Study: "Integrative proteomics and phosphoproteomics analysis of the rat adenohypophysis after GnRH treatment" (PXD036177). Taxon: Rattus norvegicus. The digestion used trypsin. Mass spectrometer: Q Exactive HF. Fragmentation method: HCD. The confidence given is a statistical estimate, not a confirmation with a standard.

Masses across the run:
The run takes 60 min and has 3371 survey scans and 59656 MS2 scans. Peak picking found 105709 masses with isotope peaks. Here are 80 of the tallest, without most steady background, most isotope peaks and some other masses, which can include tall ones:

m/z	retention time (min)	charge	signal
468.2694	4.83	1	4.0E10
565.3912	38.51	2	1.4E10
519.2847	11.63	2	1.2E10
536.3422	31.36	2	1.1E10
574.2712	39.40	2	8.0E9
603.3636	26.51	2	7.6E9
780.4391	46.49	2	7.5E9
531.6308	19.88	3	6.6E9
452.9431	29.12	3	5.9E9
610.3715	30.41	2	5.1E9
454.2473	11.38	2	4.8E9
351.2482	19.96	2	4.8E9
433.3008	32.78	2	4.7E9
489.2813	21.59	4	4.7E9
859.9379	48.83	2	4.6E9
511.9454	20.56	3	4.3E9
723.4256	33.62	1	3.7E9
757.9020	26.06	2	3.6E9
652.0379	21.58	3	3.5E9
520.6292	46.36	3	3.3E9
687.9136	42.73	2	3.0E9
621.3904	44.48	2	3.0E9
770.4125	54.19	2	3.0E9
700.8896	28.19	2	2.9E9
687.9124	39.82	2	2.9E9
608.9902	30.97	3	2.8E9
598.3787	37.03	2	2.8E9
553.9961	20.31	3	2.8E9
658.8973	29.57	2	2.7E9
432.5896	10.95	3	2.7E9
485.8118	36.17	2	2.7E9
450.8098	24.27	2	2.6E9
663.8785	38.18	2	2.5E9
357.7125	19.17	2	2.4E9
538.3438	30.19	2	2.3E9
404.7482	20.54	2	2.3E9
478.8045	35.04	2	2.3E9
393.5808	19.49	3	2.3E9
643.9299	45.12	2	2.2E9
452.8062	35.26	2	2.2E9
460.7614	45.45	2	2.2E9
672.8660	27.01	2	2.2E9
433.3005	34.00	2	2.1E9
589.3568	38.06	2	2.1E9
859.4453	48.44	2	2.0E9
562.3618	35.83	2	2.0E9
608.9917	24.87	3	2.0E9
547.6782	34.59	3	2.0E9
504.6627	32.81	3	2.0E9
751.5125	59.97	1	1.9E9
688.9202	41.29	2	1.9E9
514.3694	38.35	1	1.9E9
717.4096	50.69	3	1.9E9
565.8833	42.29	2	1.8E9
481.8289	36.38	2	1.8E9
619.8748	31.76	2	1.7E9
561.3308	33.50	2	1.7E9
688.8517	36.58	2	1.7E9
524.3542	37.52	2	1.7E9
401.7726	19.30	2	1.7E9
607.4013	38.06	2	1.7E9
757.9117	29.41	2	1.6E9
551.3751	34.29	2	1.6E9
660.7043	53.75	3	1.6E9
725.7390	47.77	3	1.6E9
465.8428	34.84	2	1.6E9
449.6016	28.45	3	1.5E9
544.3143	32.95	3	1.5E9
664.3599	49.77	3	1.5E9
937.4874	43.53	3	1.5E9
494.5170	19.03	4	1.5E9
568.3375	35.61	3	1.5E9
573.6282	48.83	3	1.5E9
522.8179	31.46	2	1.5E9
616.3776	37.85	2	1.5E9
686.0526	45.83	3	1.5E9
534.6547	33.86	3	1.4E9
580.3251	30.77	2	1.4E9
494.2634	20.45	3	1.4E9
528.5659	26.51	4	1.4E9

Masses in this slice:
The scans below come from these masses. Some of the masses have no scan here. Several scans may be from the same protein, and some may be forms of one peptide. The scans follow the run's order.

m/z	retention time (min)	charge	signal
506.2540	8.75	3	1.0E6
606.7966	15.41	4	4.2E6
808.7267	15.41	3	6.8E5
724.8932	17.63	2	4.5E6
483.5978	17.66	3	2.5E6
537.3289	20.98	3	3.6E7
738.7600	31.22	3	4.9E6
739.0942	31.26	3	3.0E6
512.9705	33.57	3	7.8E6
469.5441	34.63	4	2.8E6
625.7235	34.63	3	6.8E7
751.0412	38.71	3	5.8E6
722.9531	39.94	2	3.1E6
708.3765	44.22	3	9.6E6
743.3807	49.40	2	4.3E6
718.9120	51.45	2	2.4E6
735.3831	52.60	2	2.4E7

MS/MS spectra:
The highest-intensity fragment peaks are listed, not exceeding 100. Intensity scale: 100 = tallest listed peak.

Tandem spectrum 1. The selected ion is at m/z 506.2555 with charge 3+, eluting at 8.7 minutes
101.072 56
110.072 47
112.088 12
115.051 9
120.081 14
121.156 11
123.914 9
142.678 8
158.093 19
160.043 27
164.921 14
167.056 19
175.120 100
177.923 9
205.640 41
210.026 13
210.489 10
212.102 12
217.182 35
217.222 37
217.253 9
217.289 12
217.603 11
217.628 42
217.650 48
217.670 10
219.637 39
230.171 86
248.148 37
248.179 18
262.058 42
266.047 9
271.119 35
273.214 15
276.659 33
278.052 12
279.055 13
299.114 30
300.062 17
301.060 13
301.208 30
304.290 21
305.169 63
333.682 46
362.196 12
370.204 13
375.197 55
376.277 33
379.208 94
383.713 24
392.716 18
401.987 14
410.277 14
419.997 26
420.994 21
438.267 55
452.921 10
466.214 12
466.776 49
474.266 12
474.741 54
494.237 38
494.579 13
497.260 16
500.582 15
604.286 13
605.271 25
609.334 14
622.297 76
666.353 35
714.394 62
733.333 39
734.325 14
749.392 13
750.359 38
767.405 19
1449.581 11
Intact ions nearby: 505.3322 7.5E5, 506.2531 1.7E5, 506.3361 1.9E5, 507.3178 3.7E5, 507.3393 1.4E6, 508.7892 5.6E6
Fragment annotation:
175.12 y_1+
379.21 y_3+
494.24 y_4+
622.30 y_5+
750.36 y_6+
301.21 b_1+
438.27 b_2+
219.64 b_2++
248.15 b_3++
276.66 b_4++
609.33 b_5+
305.17 b_5++
666.35 b_6+
333.68 b_6++
767.41 b_7+
158.09 y_1-NH3+
604.29 y_5-H2O+
605.27 y_5-NH3+
733.33 y_6-NH3+
749.39 b_7-H2O+
375.20 b_7-H2O++
273.21 a_1+
410.28 a_2+
500.58 parent-NH3+++
115.05 int(GG)
101.07 Imm-Q
110.07 Imm-H
112.09 Imm-R-NH3
120.08 Imm-F
230.17 tag ion
Call: [TMT6plex]-AHGGGGTQQDGFR, very high, 99%
Source protein: Chondroitin sulfate proteoglycan 4 (Cspg4, Q00657)

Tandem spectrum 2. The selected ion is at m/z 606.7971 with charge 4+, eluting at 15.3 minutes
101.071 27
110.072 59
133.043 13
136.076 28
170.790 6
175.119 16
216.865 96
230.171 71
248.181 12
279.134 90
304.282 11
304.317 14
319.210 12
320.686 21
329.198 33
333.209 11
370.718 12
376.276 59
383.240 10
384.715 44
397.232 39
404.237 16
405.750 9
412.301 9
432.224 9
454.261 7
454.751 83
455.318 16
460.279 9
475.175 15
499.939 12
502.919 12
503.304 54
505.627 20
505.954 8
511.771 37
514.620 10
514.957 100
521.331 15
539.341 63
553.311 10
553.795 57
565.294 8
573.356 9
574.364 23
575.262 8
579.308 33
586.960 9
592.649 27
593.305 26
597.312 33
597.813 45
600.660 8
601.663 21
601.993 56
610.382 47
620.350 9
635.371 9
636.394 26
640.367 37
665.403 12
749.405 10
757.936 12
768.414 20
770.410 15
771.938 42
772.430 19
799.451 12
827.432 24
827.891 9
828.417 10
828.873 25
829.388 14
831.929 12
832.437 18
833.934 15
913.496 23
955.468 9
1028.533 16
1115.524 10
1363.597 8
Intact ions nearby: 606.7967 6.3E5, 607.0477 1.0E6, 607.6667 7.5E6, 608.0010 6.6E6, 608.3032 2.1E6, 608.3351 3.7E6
Fragment annotation:
376.28 y_1+
539.34 y_2+
610.38 y_3+
770.41 y_4+
827.43 y_5+
1115.52 y_7+
828.87 y_12++
404.24 b_2+
503.30 b_3+
640.37 b_4+
320.69 b_4++
768.41 b_5+
384.72 b_5++
827.89 b_13++
521.33 y_2-H2O+
565.29 b_9-NH3++
101.07 Imm-Q
110.07 Imm-H
133.04 Imm-C(cam)
136.08 Imm-Y
230.17 tag ion
Call: [TMT6plex]-SSVHQPGSHYC[Carbamidomethyl]QGC[Carbamidomethyl]AYK[TMT6plex], very high, 99%
Source protein: Cysteine-rich PDZ-binding protein (Cript, Q792Q4)

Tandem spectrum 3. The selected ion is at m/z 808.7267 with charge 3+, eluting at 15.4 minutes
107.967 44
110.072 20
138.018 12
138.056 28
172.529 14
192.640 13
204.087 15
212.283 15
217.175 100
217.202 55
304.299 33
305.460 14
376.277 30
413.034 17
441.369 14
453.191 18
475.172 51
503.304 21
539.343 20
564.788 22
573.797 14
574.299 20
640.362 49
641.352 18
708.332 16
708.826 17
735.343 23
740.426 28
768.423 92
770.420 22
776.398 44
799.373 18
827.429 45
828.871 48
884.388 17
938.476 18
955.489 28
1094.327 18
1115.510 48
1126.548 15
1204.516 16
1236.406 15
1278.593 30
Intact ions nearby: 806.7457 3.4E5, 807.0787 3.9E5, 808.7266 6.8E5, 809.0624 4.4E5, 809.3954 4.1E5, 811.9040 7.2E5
The same neutral mass as scan 2, in a different charge state and at about the same time. The peaks in common include that scan's b_3+, b_4+, b_5+, y_1+, y_2+, y_5+, y_7+ and y_12++.
Fragment annotation:
376.28 y_1+
539.34 y_2+
827.43 y_5+
955.49 y_6+
1115.51 y_7+
1278.59 y_8+
708.33 y_9++
828.87 y_12++
503.30 b_3+
640.36 b_4+
768.42 b_5+
573.80 b_9++
735.34 b_11++
799.37 b_12++
884.39 y_13-NH3++
564.79 b_9-H2O++
740.43 a_5+
110.07 Imm-H
574.30 b_9++ 13C
Call: [TMT6plex]-SSVHQPGSHYC[Carbamidomethyl]QGC[Carbamidomethyl]AYK[TMT6plex], very high, 99%
Source protein: Cysteine-rich PDZ-binding protein (Cript, Q792Q4)

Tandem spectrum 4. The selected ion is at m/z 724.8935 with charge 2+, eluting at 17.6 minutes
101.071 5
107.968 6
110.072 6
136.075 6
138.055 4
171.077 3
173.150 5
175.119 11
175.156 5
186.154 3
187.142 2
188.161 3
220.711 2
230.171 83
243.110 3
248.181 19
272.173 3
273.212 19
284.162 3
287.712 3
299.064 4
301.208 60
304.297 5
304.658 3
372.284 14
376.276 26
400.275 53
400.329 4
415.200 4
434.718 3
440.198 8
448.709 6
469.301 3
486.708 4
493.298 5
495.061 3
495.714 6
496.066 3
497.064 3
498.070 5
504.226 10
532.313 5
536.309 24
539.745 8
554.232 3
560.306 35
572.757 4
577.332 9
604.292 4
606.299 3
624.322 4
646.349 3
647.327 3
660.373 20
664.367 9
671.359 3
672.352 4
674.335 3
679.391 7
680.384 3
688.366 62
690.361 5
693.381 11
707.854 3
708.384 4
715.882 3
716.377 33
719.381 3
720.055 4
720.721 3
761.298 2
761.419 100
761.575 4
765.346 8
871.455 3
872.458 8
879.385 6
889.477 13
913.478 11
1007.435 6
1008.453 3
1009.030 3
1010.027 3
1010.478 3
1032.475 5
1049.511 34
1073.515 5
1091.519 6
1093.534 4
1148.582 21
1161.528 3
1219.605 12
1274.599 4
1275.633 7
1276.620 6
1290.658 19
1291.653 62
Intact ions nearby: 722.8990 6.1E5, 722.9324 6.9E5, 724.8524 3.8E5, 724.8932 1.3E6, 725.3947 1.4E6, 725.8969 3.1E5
Fragment annotation:
376.28 y_1+
536.31 y_2+
664.37 y_3+
761.42 y_4+
889.48 y_5+
1049.51 y_6+
1148.58 y_7+
301.21 b_1+
400.28 b_2+
560.31 b_3+
688.37 b_4+
913.48 b_6+
1073.52 b_7+
872.46 y_5-NH3+
1032.48 y_6-NH3+
273.21 a_1+
372.28 a_2+
532.31 a_3+
660.37 a_4+
715.88 parent-H2O++
716.38 parent-NH3++
101.07 Imm-Q
230.17 tag ion
Call: [TMT6plex]-AVC[Carbamidomethyl]QPQC[Carbamidomethyl]K[TMT6plex], very high, 99%
Source protein: Nephronectin (Npnt, A0A0G2K8C1)

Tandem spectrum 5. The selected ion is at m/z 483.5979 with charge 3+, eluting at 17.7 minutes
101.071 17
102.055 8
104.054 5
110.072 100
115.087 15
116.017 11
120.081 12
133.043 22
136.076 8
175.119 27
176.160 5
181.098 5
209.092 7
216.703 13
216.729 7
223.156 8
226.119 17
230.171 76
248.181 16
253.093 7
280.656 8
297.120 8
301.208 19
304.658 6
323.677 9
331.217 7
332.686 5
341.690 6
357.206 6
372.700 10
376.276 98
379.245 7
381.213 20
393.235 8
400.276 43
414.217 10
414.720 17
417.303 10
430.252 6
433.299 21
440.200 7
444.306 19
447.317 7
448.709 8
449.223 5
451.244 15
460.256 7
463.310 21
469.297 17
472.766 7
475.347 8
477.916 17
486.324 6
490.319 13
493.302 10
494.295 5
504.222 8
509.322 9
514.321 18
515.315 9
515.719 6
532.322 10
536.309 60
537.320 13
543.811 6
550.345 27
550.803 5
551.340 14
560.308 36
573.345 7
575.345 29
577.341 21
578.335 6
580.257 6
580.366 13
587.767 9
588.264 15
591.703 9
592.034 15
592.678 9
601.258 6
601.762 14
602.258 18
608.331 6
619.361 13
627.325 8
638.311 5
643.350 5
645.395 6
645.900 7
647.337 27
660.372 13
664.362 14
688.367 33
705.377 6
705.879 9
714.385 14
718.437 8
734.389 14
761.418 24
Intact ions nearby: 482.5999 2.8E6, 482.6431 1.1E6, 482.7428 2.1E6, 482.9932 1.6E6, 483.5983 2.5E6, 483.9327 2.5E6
Same neutral mass as scan 4, at another charge and at about the same time. Recurring here: scan 4's b_1+, b_2+, b_3+, b_4+, y_1+, y_2+, y_3+ and y_4+.
Fragment annotation:
376.28 y_1+
536.31 y_2+
664.36 y_3+
332.69 y_3++
761.42 y_4+
381.21 y_4++
301.21 b_1+
400.28 b_2+
560.31 b_3+
688.37 b_4+
647.34 y_3-NH3+
372.70 y_4-NH3++
660.37 a_4+
477.92 parent-NH3+++
101.07 Imm-Q
133.04 Imm-C(cam)
230.17 tag ion
Call: [TMT6plex]-AVC[Carbamidomethyl]QPQC[Carbamidomethyl]K[TMT6plex], very high, 99%
Source protein: Nephronectin (Npnt, A0A0G2K8C1)

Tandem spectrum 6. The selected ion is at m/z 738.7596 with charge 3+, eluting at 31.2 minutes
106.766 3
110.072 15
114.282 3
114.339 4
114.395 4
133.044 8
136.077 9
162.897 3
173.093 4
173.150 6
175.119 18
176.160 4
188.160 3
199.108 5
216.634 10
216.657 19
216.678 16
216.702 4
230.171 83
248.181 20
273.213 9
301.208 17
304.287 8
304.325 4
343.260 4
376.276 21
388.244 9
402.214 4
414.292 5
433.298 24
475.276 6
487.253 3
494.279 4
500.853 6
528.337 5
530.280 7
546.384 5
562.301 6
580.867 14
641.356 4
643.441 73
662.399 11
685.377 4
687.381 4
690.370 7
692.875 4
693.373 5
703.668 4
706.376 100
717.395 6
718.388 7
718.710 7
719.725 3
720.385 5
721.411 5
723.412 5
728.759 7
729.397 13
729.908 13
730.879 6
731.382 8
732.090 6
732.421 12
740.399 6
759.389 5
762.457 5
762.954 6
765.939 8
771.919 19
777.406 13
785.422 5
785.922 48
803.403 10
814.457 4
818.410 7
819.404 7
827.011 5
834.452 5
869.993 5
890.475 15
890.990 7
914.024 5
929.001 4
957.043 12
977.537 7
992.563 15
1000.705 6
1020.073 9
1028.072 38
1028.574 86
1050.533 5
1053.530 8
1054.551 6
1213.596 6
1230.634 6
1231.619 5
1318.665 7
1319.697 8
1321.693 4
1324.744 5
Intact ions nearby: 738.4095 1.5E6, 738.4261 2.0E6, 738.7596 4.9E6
Fragment annotation:
376.28 y_1+
433.30 y_2+
546.38 y_3+
643.44 y_4+
1000.71 y_5+
500.85 y_5++
580.87 y_6++
662.40 y_7++
762.46 y_9++
869.99 y_11++
957.04 y_13++
301.21 b_1+
388.24 b_2+
475.28 b_3+
562.30 b_4+
690.37 b_5+
777.41 b_6+
890.48 b_7+
1053.53 b_8+
1213.60 b_9+
785.92 b_10++
834.45 b_11++
890.99 b_12++
759.39 b_6-H2O+
273.21 a_1+
732.42 parent-H2O+++
133.04 Imm-C(cam)
136.08 Imm-Y
230.17 tag ion
762.95 y_9++ 13C
Call: [TMT6plex]-ASSSQSLYC[Carbamidomethyl]K[TMT6plex]PLGK[TMT6plex] selected as M+1, very high, 99%
Source protein: C4b-binding protein alpha chain (C4bpa, Q63514)

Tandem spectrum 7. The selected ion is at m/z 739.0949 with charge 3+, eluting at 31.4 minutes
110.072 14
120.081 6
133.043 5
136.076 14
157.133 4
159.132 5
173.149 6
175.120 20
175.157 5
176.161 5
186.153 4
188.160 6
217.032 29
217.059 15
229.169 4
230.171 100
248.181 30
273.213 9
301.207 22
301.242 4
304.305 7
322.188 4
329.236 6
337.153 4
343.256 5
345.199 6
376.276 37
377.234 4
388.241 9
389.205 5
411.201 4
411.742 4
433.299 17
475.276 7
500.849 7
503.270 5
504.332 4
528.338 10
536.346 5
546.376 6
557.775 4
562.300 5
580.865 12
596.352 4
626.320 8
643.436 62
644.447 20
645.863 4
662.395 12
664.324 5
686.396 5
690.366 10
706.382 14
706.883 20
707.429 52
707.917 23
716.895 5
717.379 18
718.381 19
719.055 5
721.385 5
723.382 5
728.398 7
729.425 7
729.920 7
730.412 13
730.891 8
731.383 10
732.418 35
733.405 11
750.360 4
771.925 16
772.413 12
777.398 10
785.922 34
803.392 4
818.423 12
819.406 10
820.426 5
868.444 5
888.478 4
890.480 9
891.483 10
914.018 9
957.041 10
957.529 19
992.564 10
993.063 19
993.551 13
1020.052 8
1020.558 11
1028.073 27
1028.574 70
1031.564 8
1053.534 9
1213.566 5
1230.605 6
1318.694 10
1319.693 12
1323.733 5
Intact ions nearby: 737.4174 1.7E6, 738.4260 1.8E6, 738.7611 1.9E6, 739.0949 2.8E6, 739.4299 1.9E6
Fragment annotation:
376.28 y_1+
433.30 y_2+
546.38 y_3+
643.44 y_4+
500.85 y_5++
580.87 y_6++
662.40 y_7++
957.04 y_13++
301.21 b_1+
388.24 b_2+
475.28 b_3+
562.30 b_4+
690.37 b_5+
777.40 b_6+
890.48 b_7+
1053.53 b_8+
1213.57 b_9+
785.92 b_10++
273.21 a_1+
732.42 parent-H2O+++
133.04 Imm-C(cam)
136.08 Imm-Y
230.17 tag ion
891.48 b_7+ 13C
Call: [TMT6plex]-ASSSQSLYC[Carbamidomethyl]K[TMT6plex]PLGK[TMT6plex] selected as M+2, very high, 99%
Source protein: C4b-binding protein alpha chain (C4bpa, Q63514)

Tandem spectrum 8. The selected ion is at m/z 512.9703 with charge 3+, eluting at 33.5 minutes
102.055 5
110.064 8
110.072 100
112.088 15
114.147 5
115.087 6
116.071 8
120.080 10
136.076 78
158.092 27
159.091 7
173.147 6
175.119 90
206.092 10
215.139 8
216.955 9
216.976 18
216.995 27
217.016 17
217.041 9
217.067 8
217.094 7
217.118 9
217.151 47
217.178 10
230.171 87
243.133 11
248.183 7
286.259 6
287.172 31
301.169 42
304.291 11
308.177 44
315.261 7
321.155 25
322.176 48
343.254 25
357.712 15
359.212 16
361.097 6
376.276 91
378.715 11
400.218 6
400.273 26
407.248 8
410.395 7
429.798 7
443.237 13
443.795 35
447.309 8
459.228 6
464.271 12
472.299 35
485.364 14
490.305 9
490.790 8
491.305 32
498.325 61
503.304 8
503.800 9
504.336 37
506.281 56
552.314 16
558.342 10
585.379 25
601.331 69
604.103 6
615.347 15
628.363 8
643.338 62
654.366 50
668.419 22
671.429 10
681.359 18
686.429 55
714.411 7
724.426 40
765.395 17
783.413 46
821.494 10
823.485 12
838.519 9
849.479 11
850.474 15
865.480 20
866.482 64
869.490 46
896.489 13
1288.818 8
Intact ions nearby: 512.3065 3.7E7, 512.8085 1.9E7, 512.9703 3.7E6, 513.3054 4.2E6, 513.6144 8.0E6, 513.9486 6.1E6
Fragment annotation:
376.28 y_1+
447.31 y_2+
504.34 y_3+
724.43 y_5+
823.49 y_6+
464.27 b_2+
601.33 b_3+
301.17 b_3++
714.41 b_4+
357.71 b_4++
407.25 b_5++
110.07 Imm-H
120.08 Imm-F
136.08 Imm-Y
230.17 tag ion
Call: [TMT6plex]-FSHLVGYGAK[TMT6plex], very high, 99%
Source protein: Mitochondrial intermediate peptidase (Mipep, Q01992)
Likely co-fragmented peptide: [TMT6plex]-EFHLEYDK[TMT6plex], charge 3, m/z 513.61; its peaks: y_2+ 491.31, b_2+ 506.28, b_3+ 643.34, y_3+ 654.37, y_4+ 783.41, y_5+ 896.49

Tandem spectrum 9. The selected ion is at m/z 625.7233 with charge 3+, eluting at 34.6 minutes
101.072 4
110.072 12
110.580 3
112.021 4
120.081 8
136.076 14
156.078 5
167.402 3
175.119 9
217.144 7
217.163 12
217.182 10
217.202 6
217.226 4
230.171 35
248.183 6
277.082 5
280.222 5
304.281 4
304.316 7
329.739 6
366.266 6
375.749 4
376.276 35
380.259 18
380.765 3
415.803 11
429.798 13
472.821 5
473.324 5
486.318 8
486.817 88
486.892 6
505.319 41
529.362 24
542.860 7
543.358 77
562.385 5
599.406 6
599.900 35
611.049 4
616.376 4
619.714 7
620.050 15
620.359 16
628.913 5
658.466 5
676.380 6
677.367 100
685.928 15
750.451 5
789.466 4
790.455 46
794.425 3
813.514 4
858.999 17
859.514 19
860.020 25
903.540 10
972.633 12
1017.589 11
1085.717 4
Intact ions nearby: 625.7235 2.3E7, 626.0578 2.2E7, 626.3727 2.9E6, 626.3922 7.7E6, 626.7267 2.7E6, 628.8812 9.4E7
Fragment annotation:
376.28 y_1+
505.32 y_2+
620.36 y_3+
677.37 y_4+
790.46 y_5+
903.54 y_6+
1017.59 y_7+
658.47 b_2+
329.74 b_2++
380.26 b_3++
429.80 b_4++
972.63 b_5+
486.82 b_5++
1085.72 b_6+
543.36 b_6++
599.90 b_7++
685.93 b_9++
750.45 b_10++
619.71 parent-H2O+++
620.05 parent-NH3+++
230.17 tag ion
Call: [TMT6plex]-K[TMT6plex]ATVNLLGDEK[TMT6plex], very high, 99%
Source protein: Receptor expression-enhancing protein 5 (Reep5, B2RZ37)

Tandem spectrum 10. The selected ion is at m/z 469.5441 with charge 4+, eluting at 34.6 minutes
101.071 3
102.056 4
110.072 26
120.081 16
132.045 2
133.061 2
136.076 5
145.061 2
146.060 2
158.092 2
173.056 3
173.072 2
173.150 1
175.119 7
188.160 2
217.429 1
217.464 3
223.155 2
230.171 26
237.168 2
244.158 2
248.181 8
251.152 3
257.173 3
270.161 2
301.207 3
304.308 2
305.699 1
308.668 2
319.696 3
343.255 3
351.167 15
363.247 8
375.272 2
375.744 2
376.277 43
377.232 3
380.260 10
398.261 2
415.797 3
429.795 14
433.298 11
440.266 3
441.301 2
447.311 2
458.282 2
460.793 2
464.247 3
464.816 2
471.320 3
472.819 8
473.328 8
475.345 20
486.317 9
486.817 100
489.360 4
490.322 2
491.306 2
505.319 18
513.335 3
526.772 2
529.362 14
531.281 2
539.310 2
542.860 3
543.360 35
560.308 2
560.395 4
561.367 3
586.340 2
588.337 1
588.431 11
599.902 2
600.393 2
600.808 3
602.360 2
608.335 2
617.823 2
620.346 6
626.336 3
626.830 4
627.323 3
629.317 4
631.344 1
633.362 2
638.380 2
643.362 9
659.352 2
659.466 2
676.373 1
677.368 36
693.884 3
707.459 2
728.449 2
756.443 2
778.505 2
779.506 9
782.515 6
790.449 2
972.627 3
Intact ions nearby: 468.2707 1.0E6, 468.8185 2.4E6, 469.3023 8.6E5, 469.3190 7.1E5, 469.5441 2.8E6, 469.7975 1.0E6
The same neutral mass as scan 9, in a different charge state and at about the same time. Shared peaks include scan 9's b_5++, b_6++, b_7++, y_1+, y_2+, y_3+, y_4+ and y_5+.
Fragment annotation:
376.28 y_1+
505.32 y_2+
620.35 y_3+
677.37 y_4+
790.45 y_5+
380.26 b_3++
429.80 b_4++
972.63 b_5+
486.82 b_5++
543.36 b_6++
599.90 b_7++
244.16 y_2-H2O++
659.35 y_4-H2O+
145.06 int(GD-CO)
173.06 int(GD)
102.06 Imm-E
230.17 tag ion
Call: [TMT6plex]-K[TMT6plex]ATVNLLGDEK[TMT6plex], very high, 99%
Source protein: Receptor expression-enhancing protein 5 (Reep5, B2RZ37)

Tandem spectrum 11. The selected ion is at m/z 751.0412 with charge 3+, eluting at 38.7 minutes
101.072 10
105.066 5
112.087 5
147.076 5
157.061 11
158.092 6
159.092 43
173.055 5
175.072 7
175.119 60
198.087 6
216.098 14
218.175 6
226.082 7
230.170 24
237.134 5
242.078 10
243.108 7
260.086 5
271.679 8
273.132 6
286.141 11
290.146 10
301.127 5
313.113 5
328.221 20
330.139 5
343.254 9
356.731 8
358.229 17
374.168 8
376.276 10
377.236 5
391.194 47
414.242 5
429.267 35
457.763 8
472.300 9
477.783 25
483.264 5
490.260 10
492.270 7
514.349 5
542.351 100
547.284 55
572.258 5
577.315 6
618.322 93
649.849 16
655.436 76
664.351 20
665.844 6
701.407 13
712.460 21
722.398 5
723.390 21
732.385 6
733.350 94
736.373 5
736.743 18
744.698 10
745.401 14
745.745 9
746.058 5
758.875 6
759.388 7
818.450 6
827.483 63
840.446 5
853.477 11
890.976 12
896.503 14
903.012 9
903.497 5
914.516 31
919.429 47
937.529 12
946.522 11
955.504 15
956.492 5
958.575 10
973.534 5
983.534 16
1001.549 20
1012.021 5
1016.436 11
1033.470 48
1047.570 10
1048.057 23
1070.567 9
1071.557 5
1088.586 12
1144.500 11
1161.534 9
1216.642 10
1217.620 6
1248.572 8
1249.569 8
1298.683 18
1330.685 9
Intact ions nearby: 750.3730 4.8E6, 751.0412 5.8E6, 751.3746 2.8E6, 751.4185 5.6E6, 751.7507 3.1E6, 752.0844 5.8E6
Fragment annotation:
175.12 y_1+
290.15 y_2+
391.19 y_3+
490.26 y_4+
547.28 y_5+
618.32 y_6+
733.35 y_7+
919.43 y_8+
1033.47 y_9+
1161.53 y_10+
1248.57 y_11+
358.23 b_1+
429.27 b_2+
542.35 b_3+
655.44 b_4+
712.46 b_5+
827.48 b_6+
914.52 b_7+
1001.55 b_8+
1088.59 b_9+
1216.64 b_10+
1330.69 b_11+
158.09 y_1-NH3+
374.17 y_3-NH3+
1016.44 y_9-NH3+
1144.50 y_10-NH3+
572.26 y_10-H2O++
896.50 b_7-H2O+
983.53 b_8-H2O+
1070.57 b_9-H2O+
1071.56 b_9-NH3+
744.70 parent-NH3+++
147.08 int(SS-CO)
157.06 int(SS-H2O)
173.06 int(GD)
175.07 int(SS)
198.09 int(SQ-H2O)
216.10 int(SQ)
242.08 int(GDS-H2O)
243.11 int(QN)
260.09 int(GDS)
286.14 int(LGD)
330.14 int(SQN)
101.07 Imm-Q
112.09 Imm-R-NH3
159.09 Imm-W
230.17 tag ion
1249.57 y_11+ 13C
Call: [TMT6plex]-QALLGDSSSQNWDAGVTDR selected as M+2, very high, 99%
Source protein: Syntaxin-6 (Stx6, Q63635)

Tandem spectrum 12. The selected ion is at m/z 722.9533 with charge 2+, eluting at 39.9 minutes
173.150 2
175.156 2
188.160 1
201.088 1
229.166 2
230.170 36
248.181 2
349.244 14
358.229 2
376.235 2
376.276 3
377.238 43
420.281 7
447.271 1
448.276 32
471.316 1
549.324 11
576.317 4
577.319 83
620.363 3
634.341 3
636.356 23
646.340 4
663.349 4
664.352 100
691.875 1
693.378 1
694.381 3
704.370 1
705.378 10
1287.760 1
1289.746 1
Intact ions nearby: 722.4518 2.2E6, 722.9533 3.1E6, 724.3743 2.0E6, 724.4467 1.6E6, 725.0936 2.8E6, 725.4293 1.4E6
Fragment annotation: no assignments
Call: no confident match

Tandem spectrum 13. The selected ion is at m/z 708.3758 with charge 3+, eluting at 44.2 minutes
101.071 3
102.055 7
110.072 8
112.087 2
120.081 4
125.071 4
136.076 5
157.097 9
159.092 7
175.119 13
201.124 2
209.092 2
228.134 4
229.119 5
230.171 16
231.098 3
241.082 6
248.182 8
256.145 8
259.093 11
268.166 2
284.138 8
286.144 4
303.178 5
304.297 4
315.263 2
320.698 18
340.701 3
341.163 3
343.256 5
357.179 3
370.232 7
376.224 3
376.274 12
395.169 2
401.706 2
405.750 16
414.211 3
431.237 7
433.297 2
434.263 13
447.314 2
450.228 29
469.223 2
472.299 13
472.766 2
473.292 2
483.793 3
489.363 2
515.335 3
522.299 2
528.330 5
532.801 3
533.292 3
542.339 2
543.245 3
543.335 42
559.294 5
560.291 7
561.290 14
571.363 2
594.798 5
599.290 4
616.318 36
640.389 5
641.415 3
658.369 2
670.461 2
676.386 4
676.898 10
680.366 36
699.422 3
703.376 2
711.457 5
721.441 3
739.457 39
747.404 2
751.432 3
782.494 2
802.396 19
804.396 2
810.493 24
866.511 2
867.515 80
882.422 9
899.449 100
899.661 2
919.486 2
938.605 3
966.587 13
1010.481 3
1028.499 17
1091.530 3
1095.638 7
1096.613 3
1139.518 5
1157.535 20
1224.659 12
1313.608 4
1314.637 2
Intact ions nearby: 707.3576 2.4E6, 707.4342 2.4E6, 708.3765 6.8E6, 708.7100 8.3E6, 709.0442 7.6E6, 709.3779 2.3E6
Fragment annotation:
175.12 y_1+
303.18 y_2+
431.24 y_3+
559.29 y_4+
616.32 y_5+
802.40 y_6+
401.71 y_6++
899.45 y_7+
450.23 y_7++
1028.50 y_8+
1157.54 y_9+
343.26 b_1+
472.30 b_2+
543.34 b_3+
640.39 b_4+
739.46 b_5+
810.49 b_6+
867.52 b_7+
966.59 b_8+
1095.64 b_9+
1224.66 b_10+
414.21 y_3-NH3+
599.29 y_5-NH3+
882.42 y_7-NH3+
1010.48 y_8-H2O+
1139.52 y_9-H2O+
721.44 b_5-H2O+
315.26 a_1+
515.34 a_3+
711.46 a_5+
782.49 a_6+
157.10 int(GV)
201.12 int(VE-CO)
228.13 int(VAG)
229.12 int(VE)
231.10 int(EE-CO)
241.08 int(EE-H2O)
256.15 int(PW-CO)
259.09 int(EE)
268.17 int(APV)
284.14 int(PW)
341.16 int(PWG)
357.18 int(AGVE)
469.22 int(PWGQ)
101.07 Imm-Q
102.06 Imm-E
112.09 Imm-R-NH3
159.09 Imm-W
230.17 tag ion
Call: [TMT6plex]-LEAPVAGVEEPWGQQQR, very high, 99%
Source protein: Protein HEXIM1 (Hexim1, Q5M9G1)

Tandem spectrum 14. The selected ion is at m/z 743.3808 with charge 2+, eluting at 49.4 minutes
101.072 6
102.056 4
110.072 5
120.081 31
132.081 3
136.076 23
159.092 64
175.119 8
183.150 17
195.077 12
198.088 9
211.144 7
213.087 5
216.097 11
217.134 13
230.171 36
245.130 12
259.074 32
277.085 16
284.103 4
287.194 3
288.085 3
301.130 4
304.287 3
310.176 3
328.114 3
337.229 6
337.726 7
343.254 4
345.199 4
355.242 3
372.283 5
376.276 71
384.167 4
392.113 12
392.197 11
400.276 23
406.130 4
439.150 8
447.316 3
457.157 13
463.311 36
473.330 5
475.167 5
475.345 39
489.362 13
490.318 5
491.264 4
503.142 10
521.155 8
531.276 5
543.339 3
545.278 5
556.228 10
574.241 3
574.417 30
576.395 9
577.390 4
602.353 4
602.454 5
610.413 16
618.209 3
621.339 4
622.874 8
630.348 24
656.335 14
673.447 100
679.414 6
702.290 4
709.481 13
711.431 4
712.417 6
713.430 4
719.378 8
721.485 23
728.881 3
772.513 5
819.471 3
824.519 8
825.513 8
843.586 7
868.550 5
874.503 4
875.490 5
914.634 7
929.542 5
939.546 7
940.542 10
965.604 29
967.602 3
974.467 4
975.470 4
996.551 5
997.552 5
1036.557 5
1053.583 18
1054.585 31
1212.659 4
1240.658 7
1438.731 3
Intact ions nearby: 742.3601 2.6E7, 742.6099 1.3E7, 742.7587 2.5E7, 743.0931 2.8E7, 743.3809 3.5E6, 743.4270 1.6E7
Fragment annotation:
376.28 y_1+
475.35 y_2+
574.42 y_3+
721.49 y_4+
868.55 y_5+
965.60 y_6+
277.09 b_2+
406.13 b_3+
521.16 b_4+
618.21 b_5+
213.09 b_2-CH4SO+
259.07 b_2-H2O+
457.16 b_4-CH4SO+
503.14 b_4-H2O+
102.06 a_1+
392.11 int(M[Oxidation]ED)
392.20 int(PFF)
491.26 int(PFFV)
120.08 Imm-F
230.17 tag ion
Call: [Acetyl]-SM[Oxidation]EDPFFVVK[TMT6plex], very high, 99%
Source protein: Syntaxin-6 (Stx6, Q63635)

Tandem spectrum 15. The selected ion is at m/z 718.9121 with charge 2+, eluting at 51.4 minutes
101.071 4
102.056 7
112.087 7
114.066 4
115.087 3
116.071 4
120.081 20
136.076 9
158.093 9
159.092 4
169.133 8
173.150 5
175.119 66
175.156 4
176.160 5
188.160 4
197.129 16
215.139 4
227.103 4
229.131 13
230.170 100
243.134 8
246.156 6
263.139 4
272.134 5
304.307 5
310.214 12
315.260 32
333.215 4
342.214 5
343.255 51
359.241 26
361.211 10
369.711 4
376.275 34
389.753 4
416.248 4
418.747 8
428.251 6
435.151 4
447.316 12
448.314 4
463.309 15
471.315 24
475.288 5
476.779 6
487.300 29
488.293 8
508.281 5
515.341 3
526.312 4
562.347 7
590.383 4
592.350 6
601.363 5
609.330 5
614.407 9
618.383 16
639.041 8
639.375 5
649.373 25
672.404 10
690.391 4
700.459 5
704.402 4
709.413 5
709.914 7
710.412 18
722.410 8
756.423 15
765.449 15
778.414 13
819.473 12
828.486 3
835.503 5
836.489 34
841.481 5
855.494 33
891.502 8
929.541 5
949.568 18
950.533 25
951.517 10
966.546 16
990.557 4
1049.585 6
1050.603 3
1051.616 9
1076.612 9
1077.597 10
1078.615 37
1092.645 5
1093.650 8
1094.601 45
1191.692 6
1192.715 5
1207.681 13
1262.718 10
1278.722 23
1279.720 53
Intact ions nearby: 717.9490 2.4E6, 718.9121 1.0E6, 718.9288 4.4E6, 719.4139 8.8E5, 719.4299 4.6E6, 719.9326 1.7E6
Fragment annotation:
175.12 y_1+
487.30 y_4+
828.49 y_7+
929.54 y_8+
1076.61 y_9+
361.21 b_1+
508.28 b_2+
609.33 b_3+
722.41 b_4+
835.50 b_5+
950.53 b_6+
1049.59 b_7+
1262.72 b_9+
158.09 y_1-NH3+
272.13 y_2-NH3+
704.40 b_4-H2O+
333.22 a_1+
709.91 parent-H2O++
112.09 Imm-R-NH3
120.08 Imm-F
230.17 tag ion
Call: [TMT6plex]-MFTLLDVVNR, very high, 99%
Source protein: Chondroitin sulfate proteoglycan 4 (Cspg4, Q00657)
Likely co-fragmented peptide: [TMT6plex]-IQFFAIEIAR, charge 2, m/z 718.93; its peaks: y_2+ 246.16, y_3+ 359.24, b_2+ 471.32, b_3+ 618.38, y_6+ 672.40, b_4+ 765.45, y_7+ 819.47, b_5+ 836.49, b_6+ 949.57, y_8+ 966.55, b_7+ 1078.62, y_9+ 1094.60, b_8+ 1191.69

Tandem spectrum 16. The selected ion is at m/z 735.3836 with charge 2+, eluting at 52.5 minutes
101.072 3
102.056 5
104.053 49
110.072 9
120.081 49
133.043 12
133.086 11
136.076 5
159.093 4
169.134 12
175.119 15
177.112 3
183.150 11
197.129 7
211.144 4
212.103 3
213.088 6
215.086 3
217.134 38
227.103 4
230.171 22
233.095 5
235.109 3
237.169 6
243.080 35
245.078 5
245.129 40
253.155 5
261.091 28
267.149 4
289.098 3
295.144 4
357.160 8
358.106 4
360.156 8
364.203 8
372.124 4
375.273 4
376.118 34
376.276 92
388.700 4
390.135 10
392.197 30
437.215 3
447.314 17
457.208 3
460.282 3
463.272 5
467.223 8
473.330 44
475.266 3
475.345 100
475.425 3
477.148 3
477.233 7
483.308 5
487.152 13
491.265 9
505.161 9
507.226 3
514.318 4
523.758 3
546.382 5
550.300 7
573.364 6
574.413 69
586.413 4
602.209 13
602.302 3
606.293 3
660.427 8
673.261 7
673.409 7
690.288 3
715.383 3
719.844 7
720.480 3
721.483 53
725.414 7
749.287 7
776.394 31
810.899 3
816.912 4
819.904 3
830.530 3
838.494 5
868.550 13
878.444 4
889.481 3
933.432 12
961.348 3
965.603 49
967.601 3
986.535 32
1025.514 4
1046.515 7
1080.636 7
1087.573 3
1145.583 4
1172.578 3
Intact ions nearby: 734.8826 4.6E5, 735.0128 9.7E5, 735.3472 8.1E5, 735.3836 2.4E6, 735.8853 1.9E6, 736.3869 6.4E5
Compared with scan 14, the neutral mass is about 15.99 Da lighter. Recurring here: that scan's y_1+, y_2+, y_3+, y_4+, y_5+ and y_6+. Moved by the same mass: scan 14's b_2+ to 261.09, b_3+ to 390.14, b_4+ to 505.16, b_5+ to 602.21.
Fragment annotation:
376.28 y_1+
475.35 y_2+
574.41 y_3+
721.48 y_4+
868.55 y_5+
965.60 y_6+
483.31 y_6++
1080.64 y_7+
261.09 b_2+
390.14 b_3+
505.16 b_4+
602.21 b_5+
749.29 b_6+
243.08 b_2-H2O+
372.12 b_3-H2O+
487.15 b_4-H2O+
102.06 a_1+
233.10 a_2+
213.09 int(DP)
217.13 int(PF-CO)
245.08 int(ED)
245.13 int(PF)
267.15 int(FF-CO)
295.14 int(FF)
358.11 int(MED-H2O)
360.16 int(DPF)
376.12 int(MED)
392.20 int(PFF)
491.27 int(PFFV)
507.23 int(DPFF)
104.05 Imm-M
120.08 Imm-F
230.17 tag ion
Call: [Acetyl]-SMEDPFFVVK[TMT6plex], very high, 99%
Source protein: Syntaxin-6 (Stx6, Q63635)

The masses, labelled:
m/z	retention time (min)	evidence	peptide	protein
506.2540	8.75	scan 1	[TMT6plex]-AHGGGGTQQDGFR	Cspg4
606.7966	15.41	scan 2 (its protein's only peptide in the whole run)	[TMT6plex]-SSVHQPGSHYC[Carbamidomethyl]QGC[Carbamidomethyl]AYK[TMT6plex]	Cript (rests on one peptide)
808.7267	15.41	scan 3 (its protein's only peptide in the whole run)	[TMT6plex]-SSVHQPGSHYC[Carbamidomethyl]QGC[Carbamidomethyl]AYK[TMT6plex]	Cript (rests on one peptide)
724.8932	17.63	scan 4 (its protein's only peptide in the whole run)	[TMT6plex]-AVC[Carbamidomethyl]QPQC[Carbamidomethyl]K[TMT6plex]	Npnt (rests on one peptide)
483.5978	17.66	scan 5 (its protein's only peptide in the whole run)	[TMT6plex]-AVC[Carbamidomethyl]QPQC[Carbamidomethyl]K[TMT6plex]	Npnt (rests on one peptide)
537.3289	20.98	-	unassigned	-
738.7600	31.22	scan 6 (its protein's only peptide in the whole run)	[TMT6plex]-ASSSQSLYC[Carbamidomethyl]K[TMT6plex]PLGK[TMT6plex] selected as M+1	C4bpa (rests on one peptide)
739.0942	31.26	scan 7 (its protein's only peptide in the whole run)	[TMT6plex]-ASSSQSLYC[Carbamidomethyl]K[TMT6plex]PLGK[TMT6plex] selected as M+2	C4bpa (rests on one peptide)
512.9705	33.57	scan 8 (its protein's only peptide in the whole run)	[TMT6plex]-FSHLVGYGAK[TMT6plex]	Mipep (rests on one peptide)
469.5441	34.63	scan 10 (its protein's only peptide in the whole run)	[TMT6plex]-K[TMT6plex]ATVNLLGDEK[TMT6plex]	Reep5 (rests on one peptide)
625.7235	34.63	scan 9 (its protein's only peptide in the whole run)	[TMT6plex]-K[TMT6plex]ATVNLLGDEK[TMT6plex]	Reep5 (rests on one peptide)
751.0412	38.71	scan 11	[TMT6plex]-QALLGDSSSQNWDAGVTDR selected as M+2	Stx6
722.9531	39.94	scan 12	unassigned	-
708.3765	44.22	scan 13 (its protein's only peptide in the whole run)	[TMT6plex]-LEAPVAGVEEPWGQQQR	Hexim1 (rests on one peptide)
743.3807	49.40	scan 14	[Acetyl]-SM[Oxidation]EDPFFVVK[TMT6plex]	Stx6
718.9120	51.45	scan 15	[TMT6plex]-MFTLLDVVNR	Cspg4
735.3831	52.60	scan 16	[Acetyl]-SMEDPFFVVK[TMT6plex]	Stx6

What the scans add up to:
- Scans 1 and 15: 2 peptides of Chondroitin sulfate proteoglycan 4 (Cspg4, Q00657). These scans cover residues 494-503 and 1791-1803 of its 2326 residues.
- Scans 11, 14 and 16: 2 peptides of Syntaxin-6 (Stx6, Q63635). These scans cover residues 2-11 and 121-139 of its 255 residues.